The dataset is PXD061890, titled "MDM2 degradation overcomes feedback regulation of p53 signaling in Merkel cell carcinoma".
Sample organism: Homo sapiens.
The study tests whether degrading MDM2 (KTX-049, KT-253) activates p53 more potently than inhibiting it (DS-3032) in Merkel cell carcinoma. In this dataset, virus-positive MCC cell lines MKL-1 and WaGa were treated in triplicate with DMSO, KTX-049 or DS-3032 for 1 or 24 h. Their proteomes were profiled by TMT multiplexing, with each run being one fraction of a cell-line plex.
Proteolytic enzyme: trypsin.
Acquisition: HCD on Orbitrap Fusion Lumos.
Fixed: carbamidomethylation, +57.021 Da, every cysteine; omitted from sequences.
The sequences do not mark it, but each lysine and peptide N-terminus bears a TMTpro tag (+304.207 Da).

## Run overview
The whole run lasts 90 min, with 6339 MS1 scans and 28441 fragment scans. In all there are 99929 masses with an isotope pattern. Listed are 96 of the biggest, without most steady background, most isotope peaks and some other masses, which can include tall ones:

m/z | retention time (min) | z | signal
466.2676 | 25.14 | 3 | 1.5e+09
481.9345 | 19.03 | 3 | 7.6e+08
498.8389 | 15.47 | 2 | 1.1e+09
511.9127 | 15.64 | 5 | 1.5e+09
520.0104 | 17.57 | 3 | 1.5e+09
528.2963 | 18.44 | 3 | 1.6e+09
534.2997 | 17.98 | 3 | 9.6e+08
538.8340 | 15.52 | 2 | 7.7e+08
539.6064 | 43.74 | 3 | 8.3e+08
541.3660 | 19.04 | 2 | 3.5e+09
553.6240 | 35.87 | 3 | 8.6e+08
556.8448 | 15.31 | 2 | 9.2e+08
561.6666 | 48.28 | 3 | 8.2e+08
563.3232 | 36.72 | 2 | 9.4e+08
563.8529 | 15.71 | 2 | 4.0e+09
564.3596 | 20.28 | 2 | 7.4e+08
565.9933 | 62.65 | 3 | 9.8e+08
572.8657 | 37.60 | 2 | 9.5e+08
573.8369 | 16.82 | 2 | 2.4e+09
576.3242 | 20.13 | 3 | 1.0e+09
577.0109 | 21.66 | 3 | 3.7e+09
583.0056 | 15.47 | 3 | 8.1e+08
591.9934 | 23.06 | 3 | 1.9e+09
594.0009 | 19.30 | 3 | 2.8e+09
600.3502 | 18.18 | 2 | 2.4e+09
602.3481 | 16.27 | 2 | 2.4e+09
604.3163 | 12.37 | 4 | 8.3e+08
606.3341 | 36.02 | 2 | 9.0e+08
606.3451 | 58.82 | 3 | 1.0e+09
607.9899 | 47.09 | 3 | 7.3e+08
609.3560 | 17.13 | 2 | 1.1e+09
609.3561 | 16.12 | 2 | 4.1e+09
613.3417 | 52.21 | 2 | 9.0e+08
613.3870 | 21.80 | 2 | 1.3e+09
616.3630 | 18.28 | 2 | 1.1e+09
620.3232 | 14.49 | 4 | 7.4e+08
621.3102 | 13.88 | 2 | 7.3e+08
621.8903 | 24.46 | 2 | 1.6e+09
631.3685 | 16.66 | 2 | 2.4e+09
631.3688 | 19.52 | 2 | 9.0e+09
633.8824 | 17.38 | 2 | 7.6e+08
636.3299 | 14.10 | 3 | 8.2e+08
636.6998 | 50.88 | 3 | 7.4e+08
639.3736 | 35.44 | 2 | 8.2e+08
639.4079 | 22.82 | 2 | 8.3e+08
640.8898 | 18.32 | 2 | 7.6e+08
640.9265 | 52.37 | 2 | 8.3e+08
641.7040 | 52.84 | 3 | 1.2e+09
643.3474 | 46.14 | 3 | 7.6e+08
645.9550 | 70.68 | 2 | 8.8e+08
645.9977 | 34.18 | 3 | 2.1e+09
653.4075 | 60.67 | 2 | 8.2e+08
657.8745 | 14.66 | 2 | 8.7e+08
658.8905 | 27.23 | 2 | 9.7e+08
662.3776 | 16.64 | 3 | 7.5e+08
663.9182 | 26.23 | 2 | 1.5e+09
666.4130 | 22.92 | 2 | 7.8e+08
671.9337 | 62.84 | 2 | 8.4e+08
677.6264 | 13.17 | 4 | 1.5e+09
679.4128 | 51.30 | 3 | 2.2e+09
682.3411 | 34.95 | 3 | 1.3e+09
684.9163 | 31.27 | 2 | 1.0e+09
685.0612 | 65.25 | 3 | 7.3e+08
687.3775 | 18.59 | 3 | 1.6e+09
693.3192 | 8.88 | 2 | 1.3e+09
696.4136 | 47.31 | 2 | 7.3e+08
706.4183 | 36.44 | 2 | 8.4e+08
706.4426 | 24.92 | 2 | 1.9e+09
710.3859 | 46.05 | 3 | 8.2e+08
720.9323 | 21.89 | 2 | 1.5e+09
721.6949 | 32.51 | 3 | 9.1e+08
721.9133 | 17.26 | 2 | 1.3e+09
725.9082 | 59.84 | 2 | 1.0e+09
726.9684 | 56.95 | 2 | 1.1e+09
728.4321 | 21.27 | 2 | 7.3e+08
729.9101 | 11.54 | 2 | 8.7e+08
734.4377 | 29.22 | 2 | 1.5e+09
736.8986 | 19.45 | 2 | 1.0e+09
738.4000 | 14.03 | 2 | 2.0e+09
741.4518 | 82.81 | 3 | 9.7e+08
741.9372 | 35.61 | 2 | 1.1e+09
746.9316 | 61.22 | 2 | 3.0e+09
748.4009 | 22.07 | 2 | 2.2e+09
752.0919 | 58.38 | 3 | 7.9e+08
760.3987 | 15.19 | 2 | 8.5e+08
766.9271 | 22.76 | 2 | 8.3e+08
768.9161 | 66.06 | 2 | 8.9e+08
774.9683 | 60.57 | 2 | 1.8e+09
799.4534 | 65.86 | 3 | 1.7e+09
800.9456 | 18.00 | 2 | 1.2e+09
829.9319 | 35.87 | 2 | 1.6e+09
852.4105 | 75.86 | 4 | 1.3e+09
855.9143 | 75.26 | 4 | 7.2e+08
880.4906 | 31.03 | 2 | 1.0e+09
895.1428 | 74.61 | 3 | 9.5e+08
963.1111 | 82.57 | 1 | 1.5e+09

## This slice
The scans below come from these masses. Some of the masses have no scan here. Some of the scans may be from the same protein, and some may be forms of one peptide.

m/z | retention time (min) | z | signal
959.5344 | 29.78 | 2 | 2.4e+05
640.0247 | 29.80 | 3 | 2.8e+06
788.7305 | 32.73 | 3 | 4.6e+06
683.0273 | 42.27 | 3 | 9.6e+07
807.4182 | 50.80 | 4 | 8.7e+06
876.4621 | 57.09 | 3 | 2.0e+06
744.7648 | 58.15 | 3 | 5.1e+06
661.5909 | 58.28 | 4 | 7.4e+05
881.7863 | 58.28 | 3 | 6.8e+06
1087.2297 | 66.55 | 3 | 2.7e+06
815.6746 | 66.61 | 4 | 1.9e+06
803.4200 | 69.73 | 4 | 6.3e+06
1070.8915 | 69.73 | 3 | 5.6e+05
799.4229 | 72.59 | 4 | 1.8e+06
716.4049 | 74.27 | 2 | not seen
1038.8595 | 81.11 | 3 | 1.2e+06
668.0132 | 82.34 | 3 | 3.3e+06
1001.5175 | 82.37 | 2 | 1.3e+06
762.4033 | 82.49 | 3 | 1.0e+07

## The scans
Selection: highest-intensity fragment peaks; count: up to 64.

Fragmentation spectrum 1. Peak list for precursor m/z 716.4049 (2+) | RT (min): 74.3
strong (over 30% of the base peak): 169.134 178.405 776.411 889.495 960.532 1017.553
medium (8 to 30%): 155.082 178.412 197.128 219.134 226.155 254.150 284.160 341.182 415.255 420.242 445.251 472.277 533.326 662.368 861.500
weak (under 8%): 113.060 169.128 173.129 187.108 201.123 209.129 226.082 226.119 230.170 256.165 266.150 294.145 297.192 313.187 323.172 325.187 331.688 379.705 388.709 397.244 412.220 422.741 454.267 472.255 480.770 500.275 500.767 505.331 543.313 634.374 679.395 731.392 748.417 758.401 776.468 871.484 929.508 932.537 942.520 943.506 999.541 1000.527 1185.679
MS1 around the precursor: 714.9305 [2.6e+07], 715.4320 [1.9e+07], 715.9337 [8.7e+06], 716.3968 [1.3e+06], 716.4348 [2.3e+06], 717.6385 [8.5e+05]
Peak annotations: y2 +SL (219.134), y4 +PV (415.255), y5 +G (472.277), y6 +A (543.313), b1 +D (420.242), b2 +L (533.326), b3 +E (662.368), b4 +N (776.411), b5 +L (889.495), b6 +A (960.532), b7 +G (1017.553), y2-18 (201.123), y4-18 (397.244), y5-18 (454.267), b4-18 (758.401), b5-18 (871.484), b6-18 (942.520), b6-17 (943.506), b7-18 (999.541), b7-17 (1000.527), a2 (505.331), a3 (634.374), a4 (748.417), a5 (861.500), a6 (932.537), int. GP (155.082), int. PV-28 (169.134), int. VS (187.108), int. PV (197.128), int. AGP (226.119), int. GPV (254.150), int. PVS-18 (266.150), int. PVS (284.160), int. AGPV (325.187), int. GPVS (341.182)
Likeliest peptide: DLENLAGPVSL (high, 99%)

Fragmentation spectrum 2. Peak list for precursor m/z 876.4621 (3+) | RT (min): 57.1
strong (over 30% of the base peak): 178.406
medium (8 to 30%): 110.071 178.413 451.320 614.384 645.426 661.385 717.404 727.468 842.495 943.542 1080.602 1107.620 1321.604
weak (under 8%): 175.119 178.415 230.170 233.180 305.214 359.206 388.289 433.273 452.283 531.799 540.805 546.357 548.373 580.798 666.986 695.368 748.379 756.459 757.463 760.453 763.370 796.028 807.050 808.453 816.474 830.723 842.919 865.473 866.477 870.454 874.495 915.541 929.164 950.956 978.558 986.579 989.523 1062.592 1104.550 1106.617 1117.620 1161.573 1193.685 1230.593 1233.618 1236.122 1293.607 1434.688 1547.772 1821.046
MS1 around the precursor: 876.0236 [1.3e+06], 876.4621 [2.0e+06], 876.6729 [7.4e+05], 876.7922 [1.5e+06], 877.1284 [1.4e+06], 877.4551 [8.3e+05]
Peak annotations: y1 +K (451.320), y2 +Y (614.384), y3 +L (727.468), y4 +D (842.495), y5 +T (943.542), y6 +H (1080.602), y6^2+ (540.805), y7 +L (1193.685), b1 +Q (433.273), b2 +L (546.357), b3 +D (661.385), b4 +V (760.453), b5 +N (874.495), b6 +D (989.523), b7 +D (1104.550), b8 +G (1161.573), b9 +C (1321.604), b10 +I (1434.688), b11 +L (1547.772), b12^2+ +H (842.919), b14^2+ +TD (950.956), y6-18 (1062.592), y6-18^2+ (531.799), a9 (1293.607), precursor-18^3+ (870.454), Imm-H (110.071), cleaved tag (305.214)
Likeliest peptide: QLDVNDDGCILHTDLYK (high, 99%)

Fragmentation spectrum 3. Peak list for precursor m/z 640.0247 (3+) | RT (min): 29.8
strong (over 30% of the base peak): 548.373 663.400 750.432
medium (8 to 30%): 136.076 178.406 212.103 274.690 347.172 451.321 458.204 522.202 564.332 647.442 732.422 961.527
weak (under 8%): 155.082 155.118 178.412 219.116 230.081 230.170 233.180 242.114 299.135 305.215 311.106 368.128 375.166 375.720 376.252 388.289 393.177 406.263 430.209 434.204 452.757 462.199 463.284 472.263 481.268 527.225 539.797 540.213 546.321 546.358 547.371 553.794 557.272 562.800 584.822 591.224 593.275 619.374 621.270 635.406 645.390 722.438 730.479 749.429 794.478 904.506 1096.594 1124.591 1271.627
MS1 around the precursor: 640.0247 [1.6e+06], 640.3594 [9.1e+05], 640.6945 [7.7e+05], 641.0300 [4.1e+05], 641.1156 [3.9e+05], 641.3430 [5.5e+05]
Peak annotations: y1 +K (451.321), y2 +P (548.373), y2^2+ (274.690), y3 +V (647.442), y4 +M[Oxidation] (794.478), y8^2+ (584.822), b1 +A (376.252), b2 +S (463.284), b3 +T (564.332), b4 +V (663.400), b5 +S (750.432), b7 +PG (904.506), b8 +G (961.527), b9 +Y (1124.591), b10 +M[Oxidation] (1271.627), y4-64 (730.479), b3-18 (546.321), b4-18 (645.390), b5-18 (732.422), a4 (635.406), a5 (722.438), a9 (1096.594), int. PG (155.082), int. PGG (212.103), int. SPG (242.114), int. SPGG (299.135), int. YM[Oxidation] (311.106), int. GYM[Oxidation] (368.128), int. PGGY (375.166), int. PGGYM[Oxidation] (522.202), int. PGGYM[Oxidation]V (621.270), Imm-Y (136.076), cleaved tag (305.215)
Likeliest peptide: ASTVSPGGYM[Oxidation]VPK (high, 99%)

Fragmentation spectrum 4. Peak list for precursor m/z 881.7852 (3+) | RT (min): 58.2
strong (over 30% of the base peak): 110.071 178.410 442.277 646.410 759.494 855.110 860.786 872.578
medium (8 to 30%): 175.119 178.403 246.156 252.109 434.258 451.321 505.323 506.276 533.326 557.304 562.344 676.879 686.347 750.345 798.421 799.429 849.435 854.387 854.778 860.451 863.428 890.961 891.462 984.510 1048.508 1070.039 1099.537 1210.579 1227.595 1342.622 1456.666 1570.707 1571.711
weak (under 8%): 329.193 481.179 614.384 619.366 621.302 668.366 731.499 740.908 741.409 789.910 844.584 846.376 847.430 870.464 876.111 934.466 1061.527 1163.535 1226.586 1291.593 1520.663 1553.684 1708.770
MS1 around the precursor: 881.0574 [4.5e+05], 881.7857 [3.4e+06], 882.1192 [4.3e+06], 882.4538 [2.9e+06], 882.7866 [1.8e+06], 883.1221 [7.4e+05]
Peak annotations: y1 +R (175.119), y2 +A (246.156), y4 +LM[Oxidation] (506.276), y5 +D (621.302), y6 +E (750.345), y7 +L (863.428), y8 +A (934.466), y9 +N (1048.508), y10 +D (1163.535), y11 +Q (1291.593), y13 +ND (1520.663), b1 +E (434.258), b2 +V (533.326), b3 +L (646.410), b4 +L (759.494), b5 +L (872.578), b6^2+ +H (505.323), b7^2+ +N (562.344), b8^2+ +N (619.366), b9^2+ +D (676.879), b10^2+ +Q (740.908), b11^2+ +D (798.421), b13^2+ +NA (890.961), y3-64 (329.193), y4-64 (442.277), y5-64 (557.304), y6-64 (686.347), y7-64 (799.429), y8-64 (870.464), y9-64 (984.510), y10-64 (1099.537), y11-64 (1227.595), y12-64 (1342.622), y13-64 (1456.666), y14-64 (1570.707), b9-17^2+ (668.366), b11-17^2+ (789.910), a4 (731.499), a5 (844.584), precursor-64^3+ (860.451), precursor-17^3+ (876.111), int. HN (252.109), int. HNND (481.179), Imm-H (110.071), b10^2+ 13C (741.409), b13^2+ 13C (891.462), y14-64 13C (1571.711)
Likeliest peptide: EVLLLHNNDQDNALEDLM[Oxidation]AR (high, 99%)

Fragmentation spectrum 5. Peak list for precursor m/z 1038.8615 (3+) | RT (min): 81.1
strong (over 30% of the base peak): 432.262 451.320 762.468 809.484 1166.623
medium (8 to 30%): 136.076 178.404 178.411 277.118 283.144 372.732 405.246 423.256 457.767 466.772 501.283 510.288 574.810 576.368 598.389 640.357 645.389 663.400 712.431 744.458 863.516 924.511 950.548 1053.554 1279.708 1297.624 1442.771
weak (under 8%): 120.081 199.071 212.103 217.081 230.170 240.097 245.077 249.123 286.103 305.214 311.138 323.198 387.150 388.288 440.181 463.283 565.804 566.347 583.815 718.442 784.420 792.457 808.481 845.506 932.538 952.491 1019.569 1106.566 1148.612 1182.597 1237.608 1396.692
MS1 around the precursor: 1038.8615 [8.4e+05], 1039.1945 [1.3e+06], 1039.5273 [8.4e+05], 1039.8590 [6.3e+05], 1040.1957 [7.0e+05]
Peak annotations: y1 +K (451.320), y2 +F (598.389), y3 +N (712.431), y4 +P (809.484), y4^2+ (405.246), y5 +D (924.511), y6 +E (1053.554), y7 +E (1182.597), y8 +D (1297.624), y9 +V (1396.692), b2 +GT (463.283), b3 +L (576.368), b4 +S (663.400), b5 +V (762.468), b6 +T (863.516), b7 +S (950.548), b9 +SE (1166.623), b10 +L (1279.708), b11 +Y (1442.771), y4-17 (792.457), b4-18 (645.389), b5-18 (744.458), b6-18 (845.506), b7-18 (932.538), b8-18 (1019.569), b9-18 (1148.612), int. SE-18 (199.071), int. PN (212.103), int. SE (217.081), int. DE (245.077), int. FE-28 (249.123), int. FE (277.118), int. YF-28 (283.144), int. YF (311.138), int. YFE (440.181), Imm-F (120.081), Imm-Y (136.076), cleaved tag (305.214)
Likeliest peptide: GTLSVTSSELYFEVDEEDPNFK (high, 99%)

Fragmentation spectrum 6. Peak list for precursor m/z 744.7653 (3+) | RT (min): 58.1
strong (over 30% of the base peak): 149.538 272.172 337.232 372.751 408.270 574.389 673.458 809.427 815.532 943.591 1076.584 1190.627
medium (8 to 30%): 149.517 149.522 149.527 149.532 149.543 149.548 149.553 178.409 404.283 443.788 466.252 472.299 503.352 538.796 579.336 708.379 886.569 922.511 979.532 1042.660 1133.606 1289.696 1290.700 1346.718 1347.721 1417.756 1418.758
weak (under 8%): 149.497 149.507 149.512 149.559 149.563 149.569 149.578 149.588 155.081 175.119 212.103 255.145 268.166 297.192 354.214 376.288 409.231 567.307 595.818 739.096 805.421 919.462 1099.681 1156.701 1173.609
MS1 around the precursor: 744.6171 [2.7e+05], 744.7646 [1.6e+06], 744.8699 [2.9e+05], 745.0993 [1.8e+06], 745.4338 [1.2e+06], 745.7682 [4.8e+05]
Peak annotations: y1 +R (175.119), y2 +P (272.172), y3 +H (409.231), y4 +G (466.252), y5 +L (579.336), y6 +E (708.379), y7 +T (809.427), y8 +L (922.511), y9 +G (979.532), y10 +P (1076.584), y10^2+ (538.796), y11 +G (1133.606), y11^2+ (567.307), y12 +G (1190.627), y12^2+ (595.818), y13 +V (1289.696), y14 +G (1346.718), y15 +A (1417.756), b1 +V (404.283), b2 +V (503.352), b3 +A (574.389), b4 +V (673.458), b6 +AA (815.532), b7 +A (886.569), b8 +G (943.591), b9 +V (1042.660), b10 +G (1099.681), b11 +G (1156.701), y2-17 (255.145), y12-17 (1173.609), a1 (376.288), precursor-17^3+ (739.096), int. GP (155.081), int. GGP (212.103), int. PGL (268.166), y13 13C (1290.700), y14 13C (1347.721), y15 13C (1418.758)
Likeliest peptide: VVAVAAAGVGGPGLTELGHPR (high, 99%)

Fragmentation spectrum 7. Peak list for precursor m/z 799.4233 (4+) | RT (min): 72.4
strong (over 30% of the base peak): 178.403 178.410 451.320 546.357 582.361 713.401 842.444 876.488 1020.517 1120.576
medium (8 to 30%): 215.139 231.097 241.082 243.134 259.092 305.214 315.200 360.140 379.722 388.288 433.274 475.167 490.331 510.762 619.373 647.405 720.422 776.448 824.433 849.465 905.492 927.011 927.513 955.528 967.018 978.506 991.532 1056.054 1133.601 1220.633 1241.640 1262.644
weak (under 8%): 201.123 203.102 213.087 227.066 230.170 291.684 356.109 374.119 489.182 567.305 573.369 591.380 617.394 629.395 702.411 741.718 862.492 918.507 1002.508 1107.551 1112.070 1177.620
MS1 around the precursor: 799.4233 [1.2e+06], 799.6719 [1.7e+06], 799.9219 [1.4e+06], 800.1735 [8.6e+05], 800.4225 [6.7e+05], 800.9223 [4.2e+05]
Peak annotations: y1 +K (451.320), y2 +M (582.361), y2^2+ (291.684), y3 +M (713.401), y4 +E (842.444), y5 +I (955.528), y11^2+ (967.018), b1 +Q (433.274), b2 +I (546.357), b3 +T (647.405), b4 +E (776.448), b5 +E (905.492), b6 +D (1020.517), b7 +L (1133.601), b8 +E (1262.644), b10^2+ +GK (876.488), b11^2+ +T (927.011), b12^2+ +E (991.532), b13^2+ +E (1056.054), b14^2+ +E (1120.576), b16^2+ +IE (1241.640), y4-18 (824.433), b3-18 (629.395), b6-18 (1002.508), b11-17^2+ (918.507), b14-17^2+ (1112.070), int. TE-28 (203.102), int. TE-18 (213.087), int. IT (215.139), int. TE (231.097), int. EE-18 (241.082), int. LE (243.134), int. EE (259.092), int. EED-18 (356.109), int. TEE (360.140), int. EED (374.119), int. TEED (475.167), int. TEEE (489.182), int. GK (490.331), int. GKT-18 (573.369), int. GKT (591.380), int. EGK (619.373), int. EGKT (720.422), cleaved tag (305.214), b11^2+ 13C (927.513)
Likeliest peptide: QITEEDLEGKTEEEIEMMK (high, 99%)

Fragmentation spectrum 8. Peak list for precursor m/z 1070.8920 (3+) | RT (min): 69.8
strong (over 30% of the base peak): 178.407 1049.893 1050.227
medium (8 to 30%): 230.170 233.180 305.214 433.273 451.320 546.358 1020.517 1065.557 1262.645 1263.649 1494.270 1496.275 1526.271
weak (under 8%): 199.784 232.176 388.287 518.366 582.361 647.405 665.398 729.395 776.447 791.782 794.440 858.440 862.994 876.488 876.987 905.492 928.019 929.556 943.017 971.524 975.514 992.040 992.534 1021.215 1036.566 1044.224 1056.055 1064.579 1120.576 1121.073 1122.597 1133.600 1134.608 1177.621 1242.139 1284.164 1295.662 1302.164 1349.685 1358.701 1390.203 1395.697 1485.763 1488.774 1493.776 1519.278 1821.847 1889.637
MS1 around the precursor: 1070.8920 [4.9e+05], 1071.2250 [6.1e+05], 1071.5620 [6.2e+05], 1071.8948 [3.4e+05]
Relative to scan 7, this peptide measures about 15.99 Da heavier. Recurring here: scan 7's b6, b7, b8, b10^2+, b13^2+, b14^2+, y1 and y2. Moved by the same mass: that scan's y3 to 729.395, y4 to 858.440, y5 to 971.524.
Peak annotations: y1 +K (451.320), y2 +M (582.361), y3 +M[Oxidation] (729.395), y4 +E (858.440), y5 +I (971.524), b1 +Q (433.273), b2 +I (546.358), b3 +T (647.405), b4 +E (776.447), b5 +E (905.492), b6 +D (1020.517), b7 +L (1133.600), b8 +E (1262.645), b10^2+ +GK (876.488), b13^2+ +TEE (1056.055), b14^2+ +E (1120.576), y3-64 (665.398), y4-64 (794.440), y6-64 (1036.566), y9-64 (1395.697), a2 (518.366), cleaved tag (305.214), b10^2+ 13C (876.987), b14^2+ 13C (1121.073), b7 13C (1134.608), b8 13C (1263.649)
Likeliest peptide: QITEEDLEGKTEEEIEM[Oxidation]MK (high, 98%)

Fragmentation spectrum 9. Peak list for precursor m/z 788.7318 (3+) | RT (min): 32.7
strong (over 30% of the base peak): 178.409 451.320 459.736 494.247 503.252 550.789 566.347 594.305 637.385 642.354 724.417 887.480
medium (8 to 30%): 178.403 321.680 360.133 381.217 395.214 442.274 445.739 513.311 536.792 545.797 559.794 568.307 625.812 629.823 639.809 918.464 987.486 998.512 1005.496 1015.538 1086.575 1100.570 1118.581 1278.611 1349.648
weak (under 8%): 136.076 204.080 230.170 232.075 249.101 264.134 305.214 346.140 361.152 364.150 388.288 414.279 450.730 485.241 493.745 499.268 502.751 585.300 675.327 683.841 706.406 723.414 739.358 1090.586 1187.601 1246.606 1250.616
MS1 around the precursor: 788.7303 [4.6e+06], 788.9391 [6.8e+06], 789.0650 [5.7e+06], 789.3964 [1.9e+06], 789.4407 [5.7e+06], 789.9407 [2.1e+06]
Peak annotations: y1 +K (451.320), y2 +D (566.347), y3 +A (637.385), y4 +S (724.417), y5 +Y (887.480), y6 +Q (1015.538), y7 +A (1086.575), y8 +C (1246.606), b1 +H (442.274), b2 +A (513.311), b3 +E (642.354), b3^2+ (321.680), b4^2+ +F (395.214), b5 +E (918.464), b5^2+ (459.736), b6 +S (1005.496), b6^2+ (503.252), b7 +L (1118.581), b7^2+ (559.794), b8 +C (1278.611), b8^2+ (639.809), b9 +A (1349.648), b9^2+ (675.327), b10^2+ +Q (739.358), y4-18 (706.406), y6-17 (998.512), y6-18^2+ (499.268), b5-18^2+ (450.730), b6-18 (987.486), b6-18^2+ (494.247), b7-18 (1100.570), b7-18^2+ (550.789), a1 (414.279), a7 (1090.586), a8 (1250.616), int. CA-28 (204.080), int. CA (232.075), int. FES-18 (346.140), int. CAQ (360.133), int. SLC (361.152), int. FES (364.150), Imm-Y (136.076), cleaved tag (305.214)
Likeliest peptide: HAEFESLCAQYSADK (high, 99%)

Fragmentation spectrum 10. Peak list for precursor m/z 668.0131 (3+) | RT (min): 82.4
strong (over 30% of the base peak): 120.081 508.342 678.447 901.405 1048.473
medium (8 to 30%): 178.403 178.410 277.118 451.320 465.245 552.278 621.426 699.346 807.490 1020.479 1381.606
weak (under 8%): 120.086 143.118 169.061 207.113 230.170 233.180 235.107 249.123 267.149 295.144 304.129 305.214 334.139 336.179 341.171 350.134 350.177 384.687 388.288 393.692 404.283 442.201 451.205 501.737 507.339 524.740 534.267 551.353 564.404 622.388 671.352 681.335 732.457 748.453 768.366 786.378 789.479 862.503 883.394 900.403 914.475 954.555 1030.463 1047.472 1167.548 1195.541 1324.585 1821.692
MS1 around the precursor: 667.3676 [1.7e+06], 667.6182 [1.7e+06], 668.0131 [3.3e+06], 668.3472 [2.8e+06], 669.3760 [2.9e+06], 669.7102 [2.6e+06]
Peak annotations: y1 +K (451.320), y2 +G (508.342), y3 +I (621.426), y4 +G (678.447), y5 +E (807.490), y6 +F (954.555), b1 +C (465.245), b2 +S (552.278), b3 +F (699.346), b4 +S (786.378), b5 +D (901.405), b6 +F (1048.473), b7 +F (1195.541), b8 +E (1324.585), b9 +G (1381.606), y5-18 (789.479), b2-18 (534.267), b3-18 (681.335), b4-18 (768.366), b5-18 (883.394), b6-18 (1030.463), a3 (671.352), a6 (1020.479), a7 (1167.548), int. SF-28 (207.113), int. SF (235.107), int. FE-28 (249.123), int. FF-28 (267.149), int. FE (277.118), int. FF (295.144), int. FEG (334.139), int. FSD (350.134), Imm-F (120.081), cleaved tag (305.214)
Likeliest peptide: CSFSDFFEGIGK (high, 99%)

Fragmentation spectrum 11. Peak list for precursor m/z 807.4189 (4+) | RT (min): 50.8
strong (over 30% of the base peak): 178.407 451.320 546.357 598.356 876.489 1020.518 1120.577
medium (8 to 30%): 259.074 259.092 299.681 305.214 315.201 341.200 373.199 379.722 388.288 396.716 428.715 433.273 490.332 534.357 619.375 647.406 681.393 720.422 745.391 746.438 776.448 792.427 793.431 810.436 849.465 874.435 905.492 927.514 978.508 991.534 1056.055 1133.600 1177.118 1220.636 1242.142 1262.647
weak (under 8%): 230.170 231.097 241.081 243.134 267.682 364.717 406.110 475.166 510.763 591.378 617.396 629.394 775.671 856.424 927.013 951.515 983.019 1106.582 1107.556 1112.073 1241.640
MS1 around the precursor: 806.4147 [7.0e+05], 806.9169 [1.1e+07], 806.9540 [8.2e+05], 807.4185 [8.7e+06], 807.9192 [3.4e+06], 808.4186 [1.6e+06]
Against scan 8, this peptide measures about 15.99 Da heavier. Shared peaks include scan 8's b5, b6, b7, b8, b10^2+, b13^2+, b14^2+ and y1. Shifted by that mass: that scan's y2 to 598.356, y3 to 745.391, y4 to 874.435.
Peak annotations: y1 +K (451.320), y2 +M[Oxidation] (598.356), y2^2+ (299.681), y3 +M[Oxidation] (745.391), y3^2+ (373.199), y4 +E (874.435), y11^2+ (983.019), b1 +Q (433.273), b2 +I (546.357), b3 +T (647.406), b4 +E (776.448), b5 +E (905.492), b6 +D (1020.518), b7 +L (1133.600), b8 +E (1262.647), b10^2+ +GK (876.489), b11^2+ +T (927.013), b12^2+ +E (991.534), b13^2+ +E (1056.055), b14^2+ +E (1120.577), b15^2+ +I (1177.118), b16^2+ +E (1241.640), y2-64 (534.357), y2-64^2+ (267.682), y3-64 (681.393), y3-64^2+ (341.200), y4-64 (810.436), y4-18 (856.424), y4-18^2+ (428.715), b3-18 (629.394), b14-17^2+ (1112.073), int. TE (231.097), int. EE-18 (241.081), int. LE (243.134), int. EE (259.092), int. TEED (475.166), int. GK (490.332), int. GKT (591.378), int. EGK (619.375), int. EGKT (720.422), cleaved tag (305.214), b11^2+ 13C (927.514), b16^2+ 13C (1242.142)
Likeliest peptide: QITEEDLEGKTEEEIEM[Oxidation]M[Oxidation]K (high, 99%)

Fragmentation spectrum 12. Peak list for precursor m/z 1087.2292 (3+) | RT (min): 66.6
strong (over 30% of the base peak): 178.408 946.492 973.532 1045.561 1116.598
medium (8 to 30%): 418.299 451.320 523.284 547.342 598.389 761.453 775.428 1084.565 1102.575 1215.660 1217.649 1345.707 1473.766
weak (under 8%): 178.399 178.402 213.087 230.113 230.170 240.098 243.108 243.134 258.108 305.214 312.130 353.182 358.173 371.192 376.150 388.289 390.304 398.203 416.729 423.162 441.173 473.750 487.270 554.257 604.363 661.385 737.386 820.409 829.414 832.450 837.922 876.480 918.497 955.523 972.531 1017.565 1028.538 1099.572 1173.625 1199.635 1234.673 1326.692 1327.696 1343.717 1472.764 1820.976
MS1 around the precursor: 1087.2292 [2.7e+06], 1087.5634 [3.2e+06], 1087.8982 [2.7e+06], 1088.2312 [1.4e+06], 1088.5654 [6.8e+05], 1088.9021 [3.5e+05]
Peak annotations: y1 +K (451.320), y2 +F (598.389), y3 +Y (761.453), y4 +D (876.480), y5 +P (973.532), y5^2+ (487.270), y6 +E (1102.575), y7 +L (1215.660), y8 +Q (1343.717), y9 +E (1472.764), b1 +I (418.299), b2 +E (547.342), b3 +G (604.363), b4 +G (661.385), b5 +N (775.428), b6 +G (832.450), b7 +N (946.492), b8 +V (1045.561), b9 +A (1116.598), b10 +T (1217.649), b11 +Q (1345.707), b12 +Q (1473.766), y5-18 (955.523), y6-18 (1084.565), y8-17 (1326.692), b8-17 (1028.538), b9-17 (1099.572), b10-18 (1199.635), b11-18 (1327.696), a1 (390.304), a7 (918.497), a8 (1017.565), int. PD (213.087), int. TQ (230.113), int. EQ-18 (240.098), int. QN (243.108), int. LE (243.134), int. EQ (258.108), int. LEQ-18 (353.182), int. TQQ (358.173), int. LEQ (371.192), int. PDY (376.150), cleaved tag (305.214)
Likeliest peptide: IEGGNGNVATQQNSLEQLEPDYFK (high, 99%)

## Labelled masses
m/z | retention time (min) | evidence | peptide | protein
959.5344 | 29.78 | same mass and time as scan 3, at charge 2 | ASTVSPGGYM[Oxidation]VPK | AHDC1
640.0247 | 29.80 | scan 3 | ASTVSPGGYM[Oxidation]VPK | AHDC1
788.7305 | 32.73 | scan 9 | HAEFESLCAQYSADK | LRBA
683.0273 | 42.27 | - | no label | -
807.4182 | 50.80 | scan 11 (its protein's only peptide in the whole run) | QITEEDLEGKTEEEIEM[Oxidation]M[Oxidation]K | SNRNP27 (rests on one peptide)
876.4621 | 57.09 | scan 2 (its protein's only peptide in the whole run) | QLDVNDDGCILHTDLYK | EFCAB7 (rests on one peptide)
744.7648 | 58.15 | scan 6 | VVAVAAAGVGGPGLTELGHPR | AHDC1
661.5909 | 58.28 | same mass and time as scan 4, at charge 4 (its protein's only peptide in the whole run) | EVLLLHNNDQDNALEDLM[Oxidation]AR | UBAP1 (rests on one peptide)
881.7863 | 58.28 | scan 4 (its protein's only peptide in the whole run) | EVLLLHNNDQDNALEDLM[Oxidation]AR | UBAP1 (rests on one peptide)
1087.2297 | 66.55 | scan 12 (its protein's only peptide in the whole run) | IEGGNGNVATQQNSLEQLEPDYFK | EBAG9 (rests on one peptide)
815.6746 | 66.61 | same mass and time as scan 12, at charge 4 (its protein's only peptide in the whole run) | IEGGNGNVATQQNSLEQLEPDYFK | EBAG9 (rests on one peptide)
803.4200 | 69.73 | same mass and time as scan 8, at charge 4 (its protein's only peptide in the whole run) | QITEEDLEGKTEEEIEM[Oxidation]MK | SNRNP27 (rests on one peptide)
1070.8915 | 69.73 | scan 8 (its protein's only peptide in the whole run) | QITEEDLEGKTEEEIEM[Oxidation]MK | SNRNP27 (rests on one peptide)
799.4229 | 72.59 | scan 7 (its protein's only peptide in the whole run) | QITEEDLEGKTEEEIEMMK | SNRNP27 (rests on one peptide)
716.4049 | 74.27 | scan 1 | DLENLAGPVSL | LRBA
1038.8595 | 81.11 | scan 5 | GTLSVTSSELYFEVDEEDPNFK | LRBA
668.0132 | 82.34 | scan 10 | CSFSDFFEGIGK | AHDC1
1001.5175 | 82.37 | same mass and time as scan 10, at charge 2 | CSFSDFFEGIGK | AHDC1
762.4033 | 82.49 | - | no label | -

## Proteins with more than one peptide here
- Scans 1, 5 and 9: 3 peptides of Lipopolysaccharide-responsive and beige-like anchor protein (LRBA, P50851). These scans cover residues 1914-1928, 2070-2080 and 2095-2116 of its 2863 residues.
- Scans 3, 6 and 10: 3 peptides of Transcription factor Gibbin (AHDC1, Q5TGY3). These scans cover residues 689-700, 704-724 and 1060-1072 of its 1603 residues.